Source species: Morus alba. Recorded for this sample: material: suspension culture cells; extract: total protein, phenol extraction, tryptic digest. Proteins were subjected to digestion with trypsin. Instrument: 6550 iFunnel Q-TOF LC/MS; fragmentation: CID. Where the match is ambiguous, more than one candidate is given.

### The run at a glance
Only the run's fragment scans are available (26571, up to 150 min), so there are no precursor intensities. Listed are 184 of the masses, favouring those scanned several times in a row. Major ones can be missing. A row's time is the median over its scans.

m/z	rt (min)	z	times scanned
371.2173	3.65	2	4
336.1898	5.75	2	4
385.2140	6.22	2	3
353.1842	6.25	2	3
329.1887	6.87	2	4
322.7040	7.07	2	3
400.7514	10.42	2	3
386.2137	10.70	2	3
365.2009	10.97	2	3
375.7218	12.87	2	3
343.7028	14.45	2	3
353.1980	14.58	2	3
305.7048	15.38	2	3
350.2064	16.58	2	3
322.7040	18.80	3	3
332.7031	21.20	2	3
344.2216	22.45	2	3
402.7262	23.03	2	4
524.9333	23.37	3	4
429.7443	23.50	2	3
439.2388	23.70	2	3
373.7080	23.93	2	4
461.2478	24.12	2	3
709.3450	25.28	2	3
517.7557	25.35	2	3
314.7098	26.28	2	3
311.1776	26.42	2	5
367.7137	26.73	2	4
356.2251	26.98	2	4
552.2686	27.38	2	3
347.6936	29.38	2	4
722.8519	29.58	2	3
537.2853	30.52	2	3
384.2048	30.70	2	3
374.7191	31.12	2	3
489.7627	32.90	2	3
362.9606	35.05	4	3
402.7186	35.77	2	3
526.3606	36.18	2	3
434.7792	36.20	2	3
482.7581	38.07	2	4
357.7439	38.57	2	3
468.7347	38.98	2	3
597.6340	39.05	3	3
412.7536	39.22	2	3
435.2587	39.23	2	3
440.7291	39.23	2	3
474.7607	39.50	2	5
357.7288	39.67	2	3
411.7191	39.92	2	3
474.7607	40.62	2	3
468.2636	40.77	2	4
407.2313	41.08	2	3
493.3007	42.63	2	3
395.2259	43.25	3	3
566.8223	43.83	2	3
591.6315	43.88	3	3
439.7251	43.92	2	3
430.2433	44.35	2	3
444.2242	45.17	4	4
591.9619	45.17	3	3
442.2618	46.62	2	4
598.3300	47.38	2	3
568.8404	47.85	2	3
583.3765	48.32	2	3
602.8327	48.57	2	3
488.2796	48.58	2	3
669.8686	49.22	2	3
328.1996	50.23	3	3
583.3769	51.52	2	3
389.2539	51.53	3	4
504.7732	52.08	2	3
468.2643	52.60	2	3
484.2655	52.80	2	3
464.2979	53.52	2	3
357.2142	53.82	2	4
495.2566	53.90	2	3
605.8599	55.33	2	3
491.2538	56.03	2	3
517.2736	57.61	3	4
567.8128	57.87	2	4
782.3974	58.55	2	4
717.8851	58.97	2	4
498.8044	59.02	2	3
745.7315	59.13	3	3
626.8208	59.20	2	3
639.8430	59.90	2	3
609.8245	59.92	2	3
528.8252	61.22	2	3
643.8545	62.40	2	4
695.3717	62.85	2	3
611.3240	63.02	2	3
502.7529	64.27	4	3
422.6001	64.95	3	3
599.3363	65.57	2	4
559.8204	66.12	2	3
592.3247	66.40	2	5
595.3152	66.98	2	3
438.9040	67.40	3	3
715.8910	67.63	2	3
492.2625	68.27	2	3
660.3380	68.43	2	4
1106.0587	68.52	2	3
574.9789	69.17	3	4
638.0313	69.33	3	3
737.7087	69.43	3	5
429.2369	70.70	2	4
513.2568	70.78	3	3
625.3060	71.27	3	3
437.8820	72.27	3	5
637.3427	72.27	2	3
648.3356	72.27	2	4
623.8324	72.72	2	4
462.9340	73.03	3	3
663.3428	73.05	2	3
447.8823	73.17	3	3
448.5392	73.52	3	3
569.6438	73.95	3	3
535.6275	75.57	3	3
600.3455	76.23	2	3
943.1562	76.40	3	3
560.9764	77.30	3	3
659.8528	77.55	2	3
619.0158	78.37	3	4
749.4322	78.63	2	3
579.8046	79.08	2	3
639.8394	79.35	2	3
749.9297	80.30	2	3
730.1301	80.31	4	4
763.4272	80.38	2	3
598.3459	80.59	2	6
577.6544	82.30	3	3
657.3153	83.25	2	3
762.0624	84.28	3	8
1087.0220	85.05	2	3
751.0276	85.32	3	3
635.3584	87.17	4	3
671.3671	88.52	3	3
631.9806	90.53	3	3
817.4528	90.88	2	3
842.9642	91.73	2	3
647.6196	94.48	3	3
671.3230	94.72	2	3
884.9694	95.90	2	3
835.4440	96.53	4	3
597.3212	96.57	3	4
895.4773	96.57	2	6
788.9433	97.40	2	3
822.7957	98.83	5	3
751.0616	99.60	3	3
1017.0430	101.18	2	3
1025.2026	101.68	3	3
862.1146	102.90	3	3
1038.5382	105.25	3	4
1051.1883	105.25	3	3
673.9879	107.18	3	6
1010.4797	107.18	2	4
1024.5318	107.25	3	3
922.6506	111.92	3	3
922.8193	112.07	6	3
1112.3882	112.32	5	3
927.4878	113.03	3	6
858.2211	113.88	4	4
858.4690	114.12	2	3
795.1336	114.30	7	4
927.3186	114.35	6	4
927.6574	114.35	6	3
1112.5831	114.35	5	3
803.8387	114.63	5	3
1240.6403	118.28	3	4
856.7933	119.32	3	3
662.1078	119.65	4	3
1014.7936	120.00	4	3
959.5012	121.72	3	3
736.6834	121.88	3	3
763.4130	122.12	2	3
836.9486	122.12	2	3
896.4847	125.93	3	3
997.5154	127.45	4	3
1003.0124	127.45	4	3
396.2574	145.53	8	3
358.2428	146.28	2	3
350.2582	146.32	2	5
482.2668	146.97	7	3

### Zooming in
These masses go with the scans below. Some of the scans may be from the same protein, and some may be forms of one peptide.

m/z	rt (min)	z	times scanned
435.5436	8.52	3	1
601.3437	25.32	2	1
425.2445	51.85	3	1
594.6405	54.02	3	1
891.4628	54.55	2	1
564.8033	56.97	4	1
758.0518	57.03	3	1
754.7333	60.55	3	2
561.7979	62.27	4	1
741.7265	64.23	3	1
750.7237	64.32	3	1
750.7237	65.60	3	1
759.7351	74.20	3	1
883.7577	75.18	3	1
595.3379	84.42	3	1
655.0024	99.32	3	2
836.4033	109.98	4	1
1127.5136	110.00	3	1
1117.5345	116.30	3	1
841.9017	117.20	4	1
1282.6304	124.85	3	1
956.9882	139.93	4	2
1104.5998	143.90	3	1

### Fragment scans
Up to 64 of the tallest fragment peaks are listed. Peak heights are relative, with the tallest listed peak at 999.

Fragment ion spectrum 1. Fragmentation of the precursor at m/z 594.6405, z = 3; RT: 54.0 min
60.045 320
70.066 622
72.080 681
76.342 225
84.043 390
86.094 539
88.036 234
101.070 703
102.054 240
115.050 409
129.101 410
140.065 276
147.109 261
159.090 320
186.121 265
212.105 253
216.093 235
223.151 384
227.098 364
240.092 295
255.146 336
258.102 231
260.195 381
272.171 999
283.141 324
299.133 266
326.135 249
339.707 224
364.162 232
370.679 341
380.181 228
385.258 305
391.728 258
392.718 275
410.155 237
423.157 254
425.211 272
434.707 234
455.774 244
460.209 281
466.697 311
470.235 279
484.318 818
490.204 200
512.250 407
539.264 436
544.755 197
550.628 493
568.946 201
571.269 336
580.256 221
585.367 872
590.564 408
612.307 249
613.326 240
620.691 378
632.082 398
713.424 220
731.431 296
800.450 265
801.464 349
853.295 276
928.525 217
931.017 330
Candidates: {"[Carbamyl]-APNNVSVEQSQTVIPR": "80%", "another sequence or form": "20%"}
From: a variant or close relative of Stilbene synthase 4 (STS4, A0A1B2LQU7, Morus notabilis), if the peptide is right
Fragment ions:
immonium S	60.045
immonium P	70.066
immonium V	72.080
immonium E-H2O	84.043
immonium L/I	86.094
immonium Q	101.070
immonium E	102.054
b(1)	115.050
b(2)	212.105
y(2)-NH3	255.146
y(2)	272.171
y(3)	385.258
y(7)-H2O^2	391.728
b(4)-NH3	423.157
int PNNV	425.211
y(4)	484.318
b(5)	539.264
y(5)	585.367
y(11)-H2O^2	613.326
y(6)	713.424
y(7)	800.450
y(8)	928.525

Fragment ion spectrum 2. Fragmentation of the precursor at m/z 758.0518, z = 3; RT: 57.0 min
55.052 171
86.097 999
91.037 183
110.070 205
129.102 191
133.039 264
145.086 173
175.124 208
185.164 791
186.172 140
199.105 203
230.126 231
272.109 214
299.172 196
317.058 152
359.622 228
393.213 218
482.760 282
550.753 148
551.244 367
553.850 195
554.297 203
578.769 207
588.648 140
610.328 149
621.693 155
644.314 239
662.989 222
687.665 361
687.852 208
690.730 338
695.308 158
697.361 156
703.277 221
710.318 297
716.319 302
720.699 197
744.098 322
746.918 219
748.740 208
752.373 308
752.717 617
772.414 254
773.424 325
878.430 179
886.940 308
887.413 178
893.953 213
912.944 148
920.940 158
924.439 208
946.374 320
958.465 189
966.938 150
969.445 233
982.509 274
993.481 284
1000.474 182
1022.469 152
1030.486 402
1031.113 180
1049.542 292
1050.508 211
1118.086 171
Candidates: unknown

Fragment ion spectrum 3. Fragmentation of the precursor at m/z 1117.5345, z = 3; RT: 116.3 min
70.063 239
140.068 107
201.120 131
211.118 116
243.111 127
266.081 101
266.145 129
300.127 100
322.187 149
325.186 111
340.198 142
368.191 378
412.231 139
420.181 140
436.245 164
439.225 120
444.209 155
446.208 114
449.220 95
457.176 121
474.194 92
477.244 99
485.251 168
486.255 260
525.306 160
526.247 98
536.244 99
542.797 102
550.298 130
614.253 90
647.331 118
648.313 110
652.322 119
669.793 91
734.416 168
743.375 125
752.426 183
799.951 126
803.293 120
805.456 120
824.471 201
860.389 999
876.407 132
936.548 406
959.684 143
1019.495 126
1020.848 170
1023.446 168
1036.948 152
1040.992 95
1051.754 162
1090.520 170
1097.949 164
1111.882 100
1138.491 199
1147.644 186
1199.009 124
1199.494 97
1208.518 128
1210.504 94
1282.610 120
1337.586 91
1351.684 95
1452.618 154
Candidates: {"GGPGVASILAIGTANPDNFFNQADYPDYYFR": "90%"}
From: a variant or close relative of Stilbene synthase 4 (STS4, A0A1B2LQU7, Morus notabilis)
Fragment ions:
immonium P	70.063
y(2)	322.187
int PGVA	325.186
a(5)	340.198
b(5)	368.191
b(6)	439.225
int PDNF	474.194
y(3)	485.251
y(4)	648.313
b(9)-H2O	734.416
b(9)	752.426
b(10)-H2O	805.456
y(6)	860.389
b(11)	936.548
y(7)	1023.446
y(8)	1138.491
b(14)-H2O	1147.644
y(20)-H2O^2	1199.009
y(20)-NH3^2	1199.494
y(10)	1337.586

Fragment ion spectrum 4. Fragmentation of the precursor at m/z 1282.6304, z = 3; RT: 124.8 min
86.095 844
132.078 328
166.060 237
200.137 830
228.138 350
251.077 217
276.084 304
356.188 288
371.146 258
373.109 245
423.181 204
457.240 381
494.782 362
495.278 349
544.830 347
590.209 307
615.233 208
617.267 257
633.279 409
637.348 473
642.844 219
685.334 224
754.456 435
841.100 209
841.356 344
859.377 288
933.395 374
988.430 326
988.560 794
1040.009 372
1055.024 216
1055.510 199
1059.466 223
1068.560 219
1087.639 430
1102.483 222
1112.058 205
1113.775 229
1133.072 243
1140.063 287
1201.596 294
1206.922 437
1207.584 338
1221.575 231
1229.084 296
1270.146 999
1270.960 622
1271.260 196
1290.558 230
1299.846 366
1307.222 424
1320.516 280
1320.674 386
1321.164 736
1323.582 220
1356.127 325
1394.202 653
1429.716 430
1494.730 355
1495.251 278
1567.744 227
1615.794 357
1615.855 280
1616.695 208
Candidates: {"NIQTC[Carbamidomethyl]LEEAFTPFGISDWN[Deamidated]SLFWVPHPGGAAILR isolated at M+1": "65%", "NIQTC[Carbamidomethyl]LEEAFTPFGISDWNSLFWVPHPGGAAILR isolated at M+2": "25%"}
From: a variant or close relative of Stilbene synthase 4 (STS4, A0A1B2LQU7, Morus notabilis)
Fragment ions, assuming the first:
immonium L/I	86.095
a(2)	200.137
b(2)	228.138
b(3)	356.188
b(4)	457.240
y(10)^2	494.782
b(5)	617.267
y(12)^2	637.348
y(8)	754.456
b(7)	859.377
b(8)	988.430
y(10)	988.560
b(9)	1059.466
y(11)	1087.639
b(11)-NH3	1290.558

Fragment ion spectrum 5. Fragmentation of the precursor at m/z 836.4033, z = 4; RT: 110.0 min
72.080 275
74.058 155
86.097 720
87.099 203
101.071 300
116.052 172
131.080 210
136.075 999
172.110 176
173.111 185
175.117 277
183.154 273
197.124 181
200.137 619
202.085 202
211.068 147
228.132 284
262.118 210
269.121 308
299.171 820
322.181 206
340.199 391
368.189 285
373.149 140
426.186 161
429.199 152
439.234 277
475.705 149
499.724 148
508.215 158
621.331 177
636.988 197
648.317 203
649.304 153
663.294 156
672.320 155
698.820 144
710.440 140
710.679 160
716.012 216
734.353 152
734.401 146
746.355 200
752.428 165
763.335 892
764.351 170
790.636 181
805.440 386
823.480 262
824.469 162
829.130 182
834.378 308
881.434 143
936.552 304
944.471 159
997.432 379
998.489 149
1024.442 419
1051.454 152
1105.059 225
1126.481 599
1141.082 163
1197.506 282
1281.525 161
Candidates: {"GGPGVASILAIGTSNPSNYFNQAEYADYYFR": "99%"}
From: a variant or close relative of Stilbene synthase 4 (STS4, A0A1B2LQU7, Morus notabilis)
Fragment ions:
immonium V	72.080
immonium L/I	86.097
immonium Q	101.071
immonium Y	136.075
y(1)	175.117
int GVA	228.132
int FN	262.118
b(4)	269.121
y(2)	322.181
a(5)	340.199
b(5)	368.189
b(6)	439.234
b(8)-H2O	621.331
y(4)	648.317
y(10)^2	663.294
b(9)	752.428
y(5)	763.335
b(10)	823.480
y(6)	834.378
b(11)	936.552
y(7)	997.432
y(16)^2	1024.442
y(8)	1126.481
y(9)	1197.506

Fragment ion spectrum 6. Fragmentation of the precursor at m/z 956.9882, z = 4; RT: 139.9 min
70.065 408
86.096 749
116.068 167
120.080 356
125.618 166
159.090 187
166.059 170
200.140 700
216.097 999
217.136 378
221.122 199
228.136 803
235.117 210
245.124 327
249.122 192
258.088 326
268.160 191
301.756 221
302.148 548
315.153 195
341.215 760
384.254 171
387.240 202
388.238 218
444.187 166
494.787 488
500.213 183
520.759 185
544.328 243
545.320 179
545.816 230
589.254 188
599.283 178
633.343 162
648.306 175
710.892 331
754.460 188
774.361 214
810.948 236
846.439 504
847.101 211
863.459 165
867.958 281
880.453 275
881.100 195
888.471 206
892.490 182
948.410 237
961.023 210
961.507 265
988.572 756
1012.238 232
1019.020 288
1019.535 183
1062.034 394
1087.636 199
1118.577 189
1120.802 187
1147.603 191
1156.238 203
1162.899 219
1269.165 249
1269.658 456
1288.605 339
Candidates: {"NILPC[Carbamidomethyl]LEEAFTPFGISDWNSLFWVPHPGGAAILR": "90%"}
From: a variant or close relative of Stilbene synthase 4 (STS4, A0A1B2LQU7, Morus notabilis)
Fragment ions:
immonium P	70.065
immonium L/I	86.096
immonium F	120.080
immonium W	159.090
a(2)	200.140
b(2)	228.136
int PH	235.117
int FT	249.122
int PC[Carbamidomethyl]	258.088
int PFG	302.148
b(3)	341.215
y(3)-NH3	384.254
y(10)^2	494.787
int PC[Carbamidomethyl]LE	500.213
y(11)^2	544.328
y(13)^2	710.892
y(8)	754.460
y(15)^2	810.948
y(23)^3	846.439
y(17)^2	961.023
y(10)	988.572
y(19)^2	1062.034
y(11)	1087.636
y(20)^2	1118.577
y(23)^2	1269.165
y(23)^2 M+1	1269.658
b(11)	1288.605

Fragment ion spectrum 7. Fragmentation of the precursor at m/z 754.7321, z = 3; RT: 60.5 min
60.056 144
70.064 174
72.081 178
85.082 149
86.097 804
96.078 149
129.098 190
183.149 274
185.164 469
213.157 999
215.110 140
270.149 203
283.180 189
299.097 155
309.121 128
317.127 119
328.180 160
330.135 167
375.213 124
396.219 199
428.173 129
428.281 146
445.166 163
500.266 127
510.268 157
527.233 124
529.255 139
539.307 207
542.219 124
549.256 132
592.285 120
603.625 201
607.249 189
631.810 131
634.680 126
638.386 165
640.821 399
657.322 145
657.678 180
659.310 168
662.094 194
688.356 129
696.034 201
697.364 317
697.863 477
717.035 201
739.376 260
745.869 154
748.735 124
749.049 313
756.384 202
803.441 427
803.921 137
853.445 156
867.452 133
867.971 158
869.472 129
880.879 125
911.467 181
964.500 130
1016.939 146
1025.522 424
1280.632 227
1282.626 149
Candidates: {"LVS[Formyl]NSQVILPNSENTVGGHLR": "20%", "LVSNS[Formyl]QVILPNSENTVGGHLR": "20%", "another sequence or form": "60%"}
From: a variant or close relative of Stilbene synthase 4 (STS4, A0A1B2LQU7, Morus notabilis), if the peptide is right
Fragment ions, assuming the first:
immonium P	70.064
immonium V	72.081
immonium L/I	86.097
a(2)	185.164
b(2)	213.157
int S[Formyl]NSQ	445.166
b(5)	529.255
y(5)	539.307
int PNSEN	542.219
y(11)^2	592.285
y(12)-H2O^2	631.810
y(6)	638.386
y(12)^2	640.821
b(6)	657.322
y(13)-H2O^2	688.356
y(13)^2	697.364
y(13)^2 M+1	697.863
y(20)^3	717.035
b(7)-NH3	739.376
prec-H2O^3	748.735
prec-NH3^3	749.049
b(7)	756.384
y(15)^2	803.441
y(16)^2	867.452
b(8)	869.472
y(9)-H2O	964.500
y(19)^2	1025.522
y(12)	1280.632

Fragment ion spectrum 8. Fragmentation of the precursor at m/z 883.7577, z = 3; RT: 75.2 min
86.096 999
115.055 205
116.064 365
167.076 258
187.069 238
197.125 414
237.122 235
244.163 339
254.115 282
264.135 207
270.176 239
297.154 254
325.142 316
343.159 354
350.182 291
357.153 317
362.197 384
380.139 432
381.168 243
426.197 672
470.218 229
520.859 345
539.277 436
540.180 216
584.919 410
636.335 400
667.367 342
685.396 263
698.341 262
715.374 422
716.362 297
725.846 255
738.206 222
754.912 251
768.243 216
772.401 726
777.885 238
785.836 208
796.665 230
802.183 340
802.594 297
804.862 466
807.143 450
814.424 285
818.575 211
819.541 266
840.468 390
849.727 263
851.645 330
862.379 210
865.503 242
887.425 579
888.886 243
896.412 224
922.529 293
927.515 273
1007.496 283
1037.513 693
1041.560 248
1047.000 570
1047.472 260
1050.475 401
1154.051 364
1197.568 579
Candidates: {"LTEDILK[Carbamyl]ANPSIC[Carbamidomethyl]TYDGPSINER": "35%", "another sequence or form": "65%"}
From: a variant or close relative of Stilbene synthase 4 (STS4, A0A1B2LQU7, Morus notabilis), if the peptide is right
Fragment ions:
immonium L/I	86.096
b(2)-H2O	197.125
int C[Carbamidomethyl]TYD	540.180
b(6)-H2O	667.367
y(6)-NH3	698.341
y(6)	715.374
y(7)	772.401
y(14)^2	804.862
y(8)	887.425
y(16)-NH3^2	888.886
b(8)	927.515
b(18)-H2O^2	1007.496
b(9)	1041.560
y(9)	1050.475

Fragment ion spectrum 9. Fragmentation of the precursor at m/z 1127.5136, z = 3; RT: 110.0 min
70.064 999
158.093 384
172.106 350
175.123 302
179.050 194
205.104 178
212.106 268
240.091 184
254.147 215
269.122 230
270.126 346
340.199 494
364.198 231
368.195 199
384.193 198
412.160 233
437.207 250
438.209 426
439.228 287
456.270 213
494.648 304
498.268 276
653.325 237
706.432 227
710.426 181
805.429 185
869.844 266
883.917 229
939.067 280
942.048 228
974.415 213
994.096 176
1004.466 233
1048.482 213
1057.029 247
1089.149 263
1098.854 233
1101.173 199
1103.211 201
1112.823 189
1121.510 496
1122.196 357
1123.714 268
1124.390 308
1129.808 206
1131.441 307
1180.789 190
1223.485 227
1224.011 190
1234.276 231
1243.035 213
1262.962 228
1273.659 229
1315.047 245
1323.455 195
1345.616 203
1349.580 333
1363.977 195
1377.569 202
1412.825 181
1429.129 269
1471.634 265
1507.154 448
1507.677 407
Candidates: unknown

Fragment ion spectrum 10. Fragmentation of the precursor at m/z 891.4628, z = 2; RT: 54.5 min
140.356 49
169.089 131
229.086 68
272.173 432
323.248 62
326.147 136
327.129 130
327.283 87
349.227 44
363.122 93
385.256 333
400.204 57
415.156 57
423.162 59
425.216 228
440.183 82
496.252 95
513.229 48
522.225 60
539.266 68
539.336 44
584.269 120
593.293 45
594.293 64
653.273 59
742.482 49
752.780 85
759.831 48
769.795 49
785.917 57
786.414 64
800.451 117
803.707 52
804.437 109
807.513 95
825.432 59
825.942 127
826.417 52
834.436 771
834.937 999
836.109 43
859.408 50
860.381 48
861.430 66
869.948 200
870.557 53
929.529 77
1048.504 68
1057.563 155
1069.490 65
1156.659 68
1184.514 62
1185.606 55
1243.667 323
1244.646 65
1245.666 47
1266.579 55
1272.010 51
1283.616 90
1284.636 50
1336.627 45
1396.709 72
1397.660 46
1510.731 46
Candidates: {"[Carbamyl]-APNNVSVEQSQTVIPR": "85%", "another sequence or form": "15%"}
From: a variant or close relative of Stilbene synthase 4 (STS4, A0A1B2LQU7, Morus notabilis)
Fragment ions:
y(2)	272.173
b(3)	326.147
y(3)	385.256
b(4)-NH3	423.162
int PNNV	425.216
b(4)	440.183
b(5)-NH3	522.225
b(5)	539.266
y(14)^2	785.917
y(14)^2 M+1	786.414
y(7)	800.451
y(15)-H2O^2	825.432
y(15)-NH3^2	825.942
y(15)^2	834.436
y(15)^2 M+1	834.937
y(9)	1057.563
b(10)	1069.490
y(11)	1243.667
b(13)	1397.660
b(14)	1510.731

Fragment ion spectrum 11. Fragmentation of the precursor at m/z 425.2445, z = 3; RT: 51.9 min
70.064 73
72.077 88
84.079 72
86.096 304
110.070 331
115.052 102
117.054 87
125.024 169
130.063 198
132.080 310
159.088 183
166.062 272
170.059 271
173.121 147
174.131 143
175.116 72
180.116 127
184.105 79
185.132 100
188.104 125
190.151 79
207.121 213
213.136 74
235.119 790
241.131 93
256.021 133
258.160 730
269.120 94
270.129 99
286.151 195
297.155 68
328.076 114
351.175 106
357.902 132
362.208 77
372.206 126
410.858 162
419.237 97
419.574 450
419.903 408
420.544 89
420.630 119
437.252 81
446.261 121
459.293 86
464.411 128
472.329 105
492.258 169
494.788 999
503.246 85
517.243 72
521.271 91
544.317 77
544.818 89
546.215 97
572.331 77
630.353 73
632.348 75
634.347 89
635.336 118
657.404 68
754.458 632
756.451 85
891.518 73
Compared with scan 6, this peptide measures about 2551.21 Da lighter. The peaks in common include scan 6's y(8), y(10)^2 and y(11)^2.
Candidates: {"WVPHPGGAAILR": "99%"}
From: a variant or close relative of Stilbene synthase 4 (STS4, A0A1B2LQU7, Morus notabilis)
Fragment ions:
immonium P	70.064
immonium L/I	86.096
immonium H	110.070
y(1)	175.116
a(2)	258.160
b(2)	286.151
prec-H2O^3	419.237
prec-NH3^3	419.574
y(9)^2	446.261
y(4)	472.329
y(10)^2	494.788
y(11)^2	544.317
y(11)^2 M+1	544.818
y(7)	657.404
y(8)	754.458
y(9)	891.518

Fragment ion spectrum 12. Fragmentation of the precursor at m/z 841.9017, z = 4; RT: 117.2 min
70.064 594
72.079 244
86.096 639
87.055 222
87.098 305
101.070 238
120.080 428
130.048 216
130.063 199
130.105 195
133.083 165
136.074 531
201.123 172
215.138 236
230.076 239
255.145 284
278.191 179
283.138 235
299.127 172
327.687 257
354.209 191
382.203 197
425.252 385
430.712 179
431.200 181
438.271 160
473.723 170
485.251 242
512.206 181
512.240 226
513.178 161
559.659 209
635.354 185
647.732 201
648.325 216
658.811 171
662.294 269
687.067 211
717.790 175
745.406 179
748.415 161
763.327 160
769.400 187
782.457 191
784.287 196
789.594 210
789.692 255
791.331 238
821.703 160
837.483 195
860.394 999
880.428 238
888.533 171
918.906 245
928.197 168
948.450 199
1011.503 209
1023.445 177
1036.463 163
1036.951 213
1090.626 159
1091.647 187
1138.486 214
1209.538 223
Candidates: {"GGPAVASILAIGTANPDNFFNQADYPDYYFR": "90%"}
From: a variant or close relative of Stilbene synthase 4 (STS4, A0A1B2LQU7, Morus notabilis)
Fragment ions:
immonium P	70.064
immonium V	72.079
immonium L/I	86.096
a(2)	87.055
immonium Q	101.070
immonium F	120.080
immonium Y	136.074
int SI	201.123
int DN	230.076
a(4)	255.145
b(4)	283.138
b(5)	382.203
y(3)	485.251
y(7)^2	512.240
b(8)-H2O	635.354
y(4)	648.325
y(11)-NH3^2	717.790
y(5)	763.327
y(12)-NH3^2	791.331
b(10)	837.483
y(6)	860.394
y(7)	1023.445
y(16)^2	1036.463
b(13)-H2O	1090.626
y(8)	1138.486
y(9)	1209.538

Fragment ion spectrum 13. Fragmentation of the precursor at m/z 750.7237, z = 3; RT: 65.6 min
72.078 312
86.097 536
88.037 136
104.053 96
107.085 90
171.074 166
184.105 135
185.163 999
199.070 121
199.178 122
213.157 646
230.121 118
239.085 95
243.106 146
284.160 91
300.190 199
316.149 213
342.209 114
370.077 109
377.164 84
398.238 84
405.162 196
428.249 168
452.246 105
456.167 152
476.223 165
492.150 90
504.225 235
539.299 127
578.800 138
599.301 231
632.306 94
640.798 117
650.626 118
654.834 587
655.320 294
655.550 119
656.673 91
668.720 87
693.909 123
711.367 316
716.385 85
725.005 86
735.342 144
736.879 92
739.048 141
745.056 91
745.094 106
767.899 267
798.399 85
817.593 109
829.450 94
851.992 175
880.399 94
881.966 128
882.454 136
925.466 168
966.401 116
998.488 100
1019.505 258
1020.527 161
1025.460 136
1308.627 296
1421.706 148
Candidates: {"LVSTSEVILPNS[Formyl]ENTVGGHLR": "25%", "LVSTSEVILPNSENT[Formyl]VGGHLR": "10%", "another sequence or form": "65%"}
From: a variant or close relative of Stilbene synthase 4 (STS4, A0A1B2LQU7, Morus notabilis), if the peptide is right
Fragment ions, assuming the first:
immonium V	72.078
immonium L/I	86.097
a(2)	185.163
b(2)	213.157
b(3)	300.190
int SEV	316.149
int STSE	405.162
int PNS[Formyl]E	456.167
y(5)	539.299
b(6)-H2O	599.301
y(13)^2	711.367
b(7)	716.385
prec-NH3^3	745.056
y(14)^2	767.899
b(8)	829.450
y(16)^2	881.966
y(17)^2	925.466
y(19)^2	1019.505
y(12)	1308.627
y(13)	1421.706

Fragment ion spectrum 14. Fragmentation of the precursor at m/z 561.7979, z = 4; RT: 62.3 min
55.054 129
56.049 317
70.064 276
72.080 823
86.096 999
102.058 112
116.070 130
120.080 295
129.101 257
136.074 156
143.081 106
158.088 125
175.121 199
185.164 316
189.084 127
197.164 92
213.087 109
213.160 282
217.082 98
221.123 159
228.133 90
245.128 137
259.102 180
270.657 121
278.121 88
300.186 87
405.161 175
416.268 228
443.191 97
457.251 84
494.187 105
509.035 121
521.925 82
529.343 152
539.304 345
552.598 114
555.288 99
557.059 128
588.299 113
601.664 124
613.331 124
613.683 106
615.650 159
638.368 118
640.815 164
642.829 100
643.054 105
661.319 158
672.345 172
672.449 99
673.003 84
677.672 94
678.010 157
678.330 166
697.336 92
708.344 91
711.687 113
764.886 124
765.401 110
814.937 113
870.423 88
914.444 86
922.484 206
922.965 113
Candidates: {"LVSTSEVILPNSENTVGGHLR with a sodium ion in place of a proton (+21.982 Da) (unlocalised)": "40%", "another sequence or form": "60%"}
From: a variant or close relative of Stilbene synthase 4 (STS4, A0A1B2LQU7, Morus notabilis), if the peptide is right
Fragment ions:
immonium P	70.064
immonium V	72.080
immonium L/I	86.096
y(1)	175.121
a(2)	185.164
b(2)	213.160
b(3)	300.186
int STSE	405.161
y(5)	539.304
y(6)	638.368
y(19)^3	678.010
y(13)^2	708.344
y(14)^2	764.886
y(16)-NH3^2	870.423
y(17)^2	922.484

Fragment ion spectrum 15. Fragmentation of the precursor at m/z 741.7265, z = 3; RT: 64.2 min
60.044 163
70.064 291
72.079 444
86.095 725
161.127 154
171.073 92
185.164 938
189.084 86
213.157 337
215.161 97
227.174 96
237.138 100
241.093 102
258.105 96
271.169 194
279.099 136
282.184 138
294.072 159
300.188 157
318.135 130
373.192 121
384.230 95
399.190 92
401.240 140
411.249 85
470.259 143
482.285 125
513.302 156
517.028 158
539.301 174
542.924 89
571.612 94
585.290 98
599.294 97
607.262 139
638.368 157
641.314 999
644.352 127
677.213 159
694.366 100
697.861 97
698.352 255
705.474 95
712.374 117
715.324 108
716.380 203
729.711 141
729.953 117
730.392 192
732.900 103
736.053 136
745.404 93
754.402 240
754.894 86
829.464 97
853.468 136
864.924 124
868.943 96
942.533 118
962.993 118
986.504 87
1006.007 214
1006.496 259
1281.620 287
Candidates: {"LVSTSEVILPN[Deamidated]SENTVGGHLR": "85%", "another sequence or form": "15%"}
From: a variant or close relative of Stilbene synthase 4 (STS4, A0A1B2LQU7, Morus notabilis)
Fragment ions:
immonium S	60.044
immonium P	70.064
immonium V	72.079
immonium L/I	86.095
a(2)	185.164
b(2)	213.157
int IL	227.174
b(3)-H2O	282.184
b(3)	300.188
b(4)	401.240
b(5)-H2O	470.259
y(4)	482.285
y(5)	539.301
b(6)-H2O	599.294
y(6)	638.368
y(12)^2	641.314
y(13)^2	697.861
b(7)	716.380
prec-NH3^3	736.053
y(14)-H2O^2	745.404
y(14)^2	754.402
b(8)	829.464
y(8)	853.468
b(9)	942.533
y(19)^2	1006.007
y(12)	1281.620

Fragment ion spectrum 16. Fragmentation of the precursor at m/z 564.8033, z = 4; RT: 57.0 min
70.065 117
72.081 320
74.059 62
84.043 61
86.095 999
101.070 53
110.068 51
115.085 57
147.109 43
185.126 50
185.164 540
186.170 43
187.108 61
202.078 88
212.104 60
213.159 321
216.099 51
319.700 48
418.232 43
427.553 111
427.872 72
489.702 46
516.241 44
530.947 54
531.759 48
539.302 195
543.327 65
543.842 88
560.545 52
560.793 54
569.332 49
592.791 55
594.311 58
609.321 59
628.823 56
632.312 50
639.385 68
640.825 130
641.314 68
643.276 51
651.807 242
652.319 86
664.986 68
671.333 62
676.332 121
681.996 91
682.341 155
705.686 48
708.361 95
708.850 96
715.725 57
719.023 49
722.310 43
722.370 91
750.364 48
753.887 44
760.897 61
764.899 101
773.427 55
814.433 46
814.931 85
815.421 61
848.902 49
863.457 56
Candidates: {"LVSNSQVILPNSENTVGGHLR and a sodium ion in place of a proton (+21.982 Da), position not fixed by the fragments": "40%", "another sequence or form": "60%"}
From: a variant or close relative of Stilbene synthase 4 (STS4, A0A1B2LQU7, Morus notabilis), if the peptide is right
Fragment ions:
immonium P	70.065
immonium V	72.081
immonium T	74.059
immonium Q-NH3	84.043
immonium L/I	86.095
immonium Q	101.070
a(2)	185.164
a(2) M+1	186.170
int VS	187.108
int PN	212.104
b(2)	213.159
int SQ	216.099
y(8)-H2O^2	418.232
y(5)	539.302
prec-NH3^4	560.545
prec-NH3^4 M+1	560.793
y(12)^2	651.807
y(13)^2	708.361
y(14)^2	764.899
y(15)^2	814.433
y(15)^2 M+1	814.931

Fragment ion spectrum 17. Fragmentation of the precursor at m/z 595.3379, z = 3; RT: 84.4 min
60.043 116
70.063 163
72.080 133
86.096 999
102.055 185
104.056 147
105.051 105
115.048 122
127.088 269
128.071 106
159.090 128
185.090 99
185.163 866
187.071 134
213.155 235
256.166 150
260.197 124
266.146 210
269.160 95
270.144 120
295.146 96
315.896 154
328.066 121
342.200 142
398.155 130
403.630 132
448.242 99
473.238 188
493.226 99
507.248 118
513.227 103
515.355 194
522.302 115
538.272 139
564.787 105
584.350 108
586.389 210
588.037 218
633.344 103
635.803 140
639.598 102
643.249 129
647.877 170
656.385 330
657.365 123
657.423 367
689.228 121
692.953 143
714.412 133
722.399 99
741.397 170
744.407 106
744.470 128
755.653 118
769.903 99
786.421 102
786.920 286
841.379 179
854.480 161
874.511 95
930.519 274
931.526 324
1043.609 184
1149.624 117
Candidates: {"LVEMPK[Carbamyl]LGESAAIAAIK": "45%", "IVEMPK[Carbamyl]LGESAAIAALK": "45%"}
From: a variant or close relative of Stilbene synthase 4 (STS4, A0A1B2LQU7, Morus notabilis)
Fragment ions, assuming the first:
immonium S	60.043
immonium P	70.063
immonium V	72.080
immonium L/I	86.096
immonium E	102.055
immonium M	104.056
a(2)	185.163
int GE	187.071
int AAI	256.166
y(2)	260.197
int PK[Carbamyl]	269.160
b(3)	342.200
b(4)	473.238
y(5)	515.355
y(11)^2	522.302
y(6)	586.389
y(13)-NH3^2	647.877
y(13)^2	656.385
y(7)	657.423
b(6)	741.397
y(8)	744.470
y(15)^2	786.421
b(7)	854.480
y(10)	930.519
y(11)	1043.609

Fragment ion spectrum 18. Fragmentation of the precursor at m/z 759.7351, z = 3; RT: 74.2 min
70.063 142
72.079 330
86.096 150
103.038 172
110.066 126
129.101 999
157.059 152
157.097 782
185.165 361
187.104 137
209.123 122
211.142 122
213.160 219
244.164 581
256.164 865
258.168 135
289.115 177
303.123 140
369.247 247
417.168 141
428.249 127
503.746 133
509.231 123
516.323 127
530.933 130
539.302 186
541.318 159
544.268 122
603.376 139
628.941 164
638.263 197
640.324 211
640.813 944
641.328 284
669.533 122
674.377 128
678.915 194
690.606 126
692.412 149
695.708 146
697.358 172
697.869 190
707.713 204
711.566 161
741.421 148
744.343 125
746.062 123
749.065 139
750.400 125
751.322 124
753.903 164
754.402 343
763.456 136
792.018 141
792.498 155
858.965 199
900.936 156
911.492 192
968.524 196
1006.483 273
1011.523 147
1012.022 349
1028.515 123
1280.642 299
Candidates: {"[Carbamyl]-LVSNSQVILPNSENTVGGHLR": "40%", "another sequence or form": "60%"}
From: a variant or close relative of Stilbene synthase 4 (STS4, A0A1B2LQU7, Morus notabilis), if the peptide is right
Fragment ions:
immonium P	70.063
immonium V	72.079
immonium L/I	86.096
a(1)	129.101
b(1)	157.097
b(2)	256.164
int SNS	289.115
int SNSQ	417.168
int SQVI	428.249
y(5)	539.302
b(5)	544.268
y(12)^2	640.813
y(13)^2	697.358
y(14)^2	753.903
y(16)-NH3^2	858.965
y(19)^2	1011.523
y(19)^2 M+1	1012.022
y(12)	1280.642

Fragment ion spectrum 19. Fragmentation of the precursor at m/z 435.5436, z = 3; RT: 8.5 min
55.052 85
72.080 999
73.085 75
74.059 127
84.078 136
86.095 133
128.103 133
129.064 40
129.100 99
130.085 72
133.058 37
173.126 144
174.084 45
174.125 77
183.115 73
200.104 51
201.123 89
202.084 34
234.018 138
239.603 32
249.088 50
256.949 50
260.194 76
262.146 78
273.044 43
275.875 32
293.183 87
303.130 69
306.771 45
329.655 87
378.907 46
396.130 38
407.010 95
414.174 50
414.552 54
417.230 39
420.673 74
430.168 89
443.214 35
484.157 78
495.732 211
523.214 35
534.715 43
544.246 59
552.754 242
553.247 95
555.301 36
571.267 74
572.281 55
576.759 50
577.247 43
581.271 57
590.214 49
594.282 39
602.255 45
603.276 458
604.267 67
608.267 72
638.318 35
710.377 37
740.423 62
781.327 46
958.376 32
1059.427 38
Candidates: {"VTNSEHM[Oxidation]TELK": "98%"}
From: a variant or close relative of Stilbene synthase 4 (STS4, A0A1B2LQU7, Morus notabilis)
Fragment ions:
immonium V	72.080
y(1)^2	74.059
immonium L/I	86.095
y(1)-NH3	130.085
a(2)	173.126
b(2)-H2O	183.115
b(2)	201.123
int NS	202.084
int M[Oxidation]T	249.088
y(2)	260.194
int TNS	303.130
y(7)-H2O^2	443.214
y(8)^2	495.732
b(9)^2	523.214
y(9)-NH3^2	544.246
y(9)^2	552.754
y(10)-H2O^2	594.282
y(10)^2	603.276
y(6)-CH4SO	710.377

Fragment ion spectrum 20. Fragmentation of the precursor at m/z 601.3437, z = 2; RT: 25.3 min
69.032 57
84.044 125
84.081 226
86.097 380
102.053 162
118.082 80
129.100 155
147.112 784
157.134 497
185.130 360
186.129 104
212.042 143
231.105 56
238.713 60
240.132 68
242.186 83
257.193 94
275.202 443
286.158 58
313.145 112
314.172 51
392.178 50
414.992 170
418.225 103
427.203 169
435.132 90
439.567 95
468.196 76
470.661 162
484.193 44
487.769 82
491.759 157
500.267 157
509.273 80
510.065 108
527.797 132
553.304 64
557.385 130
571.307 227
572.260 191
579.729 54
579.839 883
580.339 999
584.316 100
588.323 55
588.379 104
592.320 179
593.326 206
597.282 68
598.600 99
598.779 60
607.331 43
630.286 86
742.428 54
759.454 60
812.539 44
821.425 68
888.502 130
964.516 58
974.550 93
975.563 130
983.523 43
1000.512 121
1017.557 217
Candidates: {"AIEEK[Carbamyl]AELKK": "85%", "another sequence or form": "15%"}
From: a variant or close relative of Stilbene synthase 4 (STS4, A0A1B2LQU7, Morus notabilis)
Fragment ions:
immonium E-H2O	84.044
immonium K-NH3	84.081
immonium L/I	86.097
y(1)	147.112
a(2)	157.134
b(2)	185.130
y(2)	275.202
b(3)	314.172
y(8)^2	509.273
y(5)	588.379
b(5)-NH3	597.282
y(7)	888.502
y(8)-NH3	1000.512
y(8)	1017.557

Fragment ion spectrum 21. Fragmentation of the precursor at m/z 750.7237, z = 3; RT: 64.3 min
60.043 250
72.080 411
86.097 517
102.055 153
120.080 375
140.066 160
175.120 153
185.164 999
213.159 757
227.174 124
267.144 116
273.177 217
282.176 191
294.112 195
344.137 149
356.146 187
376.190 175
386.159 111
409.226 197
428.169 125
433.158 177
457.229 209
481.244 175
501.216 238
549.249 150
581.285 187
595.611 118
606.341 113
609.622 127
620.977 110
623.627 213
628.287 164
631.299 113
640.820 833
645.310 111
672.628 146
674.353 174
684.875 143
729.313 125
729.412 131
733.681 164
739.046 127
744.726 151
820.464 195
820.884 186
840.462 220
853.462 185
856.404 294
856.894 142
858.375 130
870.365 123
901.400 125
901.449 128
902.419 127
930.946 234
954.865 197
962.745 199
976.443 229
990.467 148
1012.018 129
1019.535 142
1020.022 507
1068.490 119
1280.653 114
Candidates: {"LVSTS[Formyl]EVILPNSENTVGGHLR": "15%", "LVS[Formyl]TSEVILPNSENTVGGHLR": "10%", "LVST[Formyl]SEVILPNSENTVGGHLR": "5%", "another sequence or form": "70%"}
From: a variant or close relative of Stilbene synthase 4 (STS4, A0A1B2LQU7, Morus notabilis), if the peptide is right
Fragment ions, assuming the first:
immonium V	72.080
immonium L/I	86.097
immonium E	102.055
y(1)	175.120
a(2)	185.164
b(2)	213.159
b(3)-H2O	282.176
int STS[Formyl]E	433.158
int S[Formyl]EVI	457.229
y(12)^2	640.820
b(6)	645.310
prec-H2O^3	744.726
y(8)	853.462
y(12)	1280.653

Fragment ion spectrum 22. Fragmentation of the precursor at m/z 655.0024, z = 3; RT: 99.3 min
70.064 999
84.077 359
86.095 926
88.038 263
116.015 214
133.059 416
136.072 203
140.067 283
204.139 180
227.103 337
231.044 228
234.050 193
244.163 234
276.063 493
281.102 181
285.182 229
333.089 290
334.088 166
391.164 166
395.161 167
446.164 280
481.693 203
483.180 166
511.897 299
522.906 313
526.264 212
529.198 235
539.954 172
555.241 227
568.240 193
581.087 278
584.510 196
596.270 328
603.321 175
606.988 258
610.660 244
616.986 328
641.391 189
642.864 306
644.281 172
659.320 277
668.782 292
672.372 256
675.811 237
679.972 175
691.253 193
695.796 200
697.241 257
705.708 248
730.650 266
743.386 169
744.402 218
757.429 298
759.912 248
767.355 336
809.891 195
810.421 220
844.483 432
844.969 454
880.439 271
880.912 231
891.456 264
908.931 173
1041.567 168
Candidates: not identified

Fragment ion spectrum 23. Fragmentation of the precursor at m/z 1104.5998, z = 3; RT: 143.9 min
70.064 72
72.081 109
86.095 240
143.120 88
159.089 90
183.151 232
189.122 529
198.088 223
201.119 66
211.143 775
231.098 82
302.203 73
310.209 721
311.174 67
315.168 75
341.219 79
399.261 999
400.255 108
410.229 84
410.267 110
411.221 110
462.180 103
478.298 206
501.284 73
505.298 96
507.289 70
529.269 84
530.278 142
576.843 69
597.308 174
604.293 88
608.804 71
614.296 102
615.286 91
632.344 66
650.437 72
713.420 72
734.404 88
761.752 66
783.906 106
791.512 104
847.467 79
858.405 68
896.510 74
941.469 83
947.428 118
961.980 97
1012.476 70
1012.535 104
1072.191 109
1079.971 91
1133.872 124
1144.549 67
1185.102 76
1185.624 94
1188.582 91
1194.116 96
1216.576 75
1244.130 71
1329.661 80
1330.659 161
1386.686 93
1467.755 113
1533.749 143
Candidates: {"STTGDGLEWGVLLGFGPGLTVETVVLQSVPIVA": "90%"}
From: a variant or close relative of Stilbene synthase 4 (STS4, A0A1B2LQU7, Morus notabilis)
Fragment ions:
immonium P	70.064
immonium V	72.081
immonium L/I	86.095
immonium W	159.089
y(2)	189.122
y(3)	302.203
int VPI	310.209
int VLQ	341.219
y(4)	399.261
b(5)	462.180
y(7)	713.420
a(12)	1188.582
b(12)	1216.576
b(13)	1329.661
b(14)	1386.686
b(15)	1533.749

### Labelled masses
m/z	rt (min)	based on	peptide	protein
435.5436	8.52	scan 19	VTNSEHM[Oxidation]TELK	a variant or close relative of STS4
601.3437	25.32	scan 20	AIEEK[Carbamyl]AELKK	a variant or close relative of STS4
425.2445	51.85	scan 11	WVPHPGGAAILR	a variant or close relative of STS4
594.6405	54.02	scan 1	[Carbamyl]-APNNVSVEQSQTVIPR (uncertain)	a variant or close relative of STS4, if the peptide is right
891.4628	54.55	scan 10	[Carbamyl]-APNNVSVEQSQTVIPR	a variant or close relative of STS4
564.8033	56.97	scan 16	LVSNSQVILPNSENTVGGHLR plus a sodium ion in place of a proton (+21.982 Da), site not determined (only a guess)	a variant or close relative of STS4, if the peptide is right
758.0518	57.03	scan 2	unassigned	-
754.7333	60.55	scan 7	LVS[Formyl]NSQVILPNSENTVGGHLR (only a guess)	a variant or close relative of STS4, if the peptide is right
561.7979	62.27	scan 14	LVSTSEVILPNSENTVGGHLR with a sodium ion in place of a proton (+21.982 Da); the site is not settled (only a guess)	a variant or close relative of STS4, if the peptide is right
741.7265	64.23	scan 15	LVSTSEVILPN[Deamidated]SENTVGGHLR	a variant or close relative of STS4
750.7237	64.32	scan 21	LVSTS[Formyl]EVILPNSENTVGGHLR (only a guess)	a variant or close relative of STS4, if the peptide is right
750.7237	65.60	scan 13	LVSTSEVILPNS[Formyl]ENTVGGHLR (only a guess)	a variant or close relative of STS4, if the peptide is right
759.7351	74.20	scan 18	[Carbamyl]-LVSNSQVILPNSENTVGGHLR (only a guess)	a variant or close relative of STS4, if the peptide is right
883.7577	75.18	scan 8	LTEDILK[Carbamyl]ANPSIC[Carbamidomethyl]TYDGPSINER (only a guess)	a variant or close relative of STS4, if the peptide is right
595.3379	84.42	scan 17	LVEMPK[Carbamyl]LGESAAIAAIK (I or L uncertain)	a variant or close relative of STS4
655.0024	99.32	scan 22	unassigned	-
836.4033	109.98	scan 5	GGPGVASILAIGTSNPSNYFNQAEYADYYFR	a variant or close relative of STS4
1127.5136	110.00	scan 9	unassigned	-
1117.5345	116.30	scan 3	GGPGVASILAIGTANPDNFFNQADYPDYYFR	a variant or close relative of STS4
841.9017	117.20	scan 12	GGPAVASILAIGTANPDNFFNQADYPDYYFR	a variant or close relative of STS4
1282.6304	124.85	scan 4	NIQTC[Carbamidomethyl]LEEAFTPFGISDWN[Deamidated]SLFWVPHPGGAAILR isolated at M+1 (uncertain)	a variant or close relative of STS4
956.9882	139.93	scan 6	NILPC[Carbamidomethyl]LEEAFTPFGISDWNSLFWVPHPGGAAILR	a variant or close relative of STS4
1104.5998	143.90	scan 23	STTGDGLEWGVLLGFGPGLTVETVVLQSVPIVA	a variant or close relative of STS4

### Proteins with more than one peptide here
- Scans 3, 4, 5, 6, 10, 11, 12, 15, 17, 19, 20 and 23: 12 peptides of Stilbene synthase 4 (STS4, A0A1B2LQU7, Morus notabilis) or of its close relatives. Scans 1, 7, 8, 13, 14, 16, 18 and 21 may belong here too.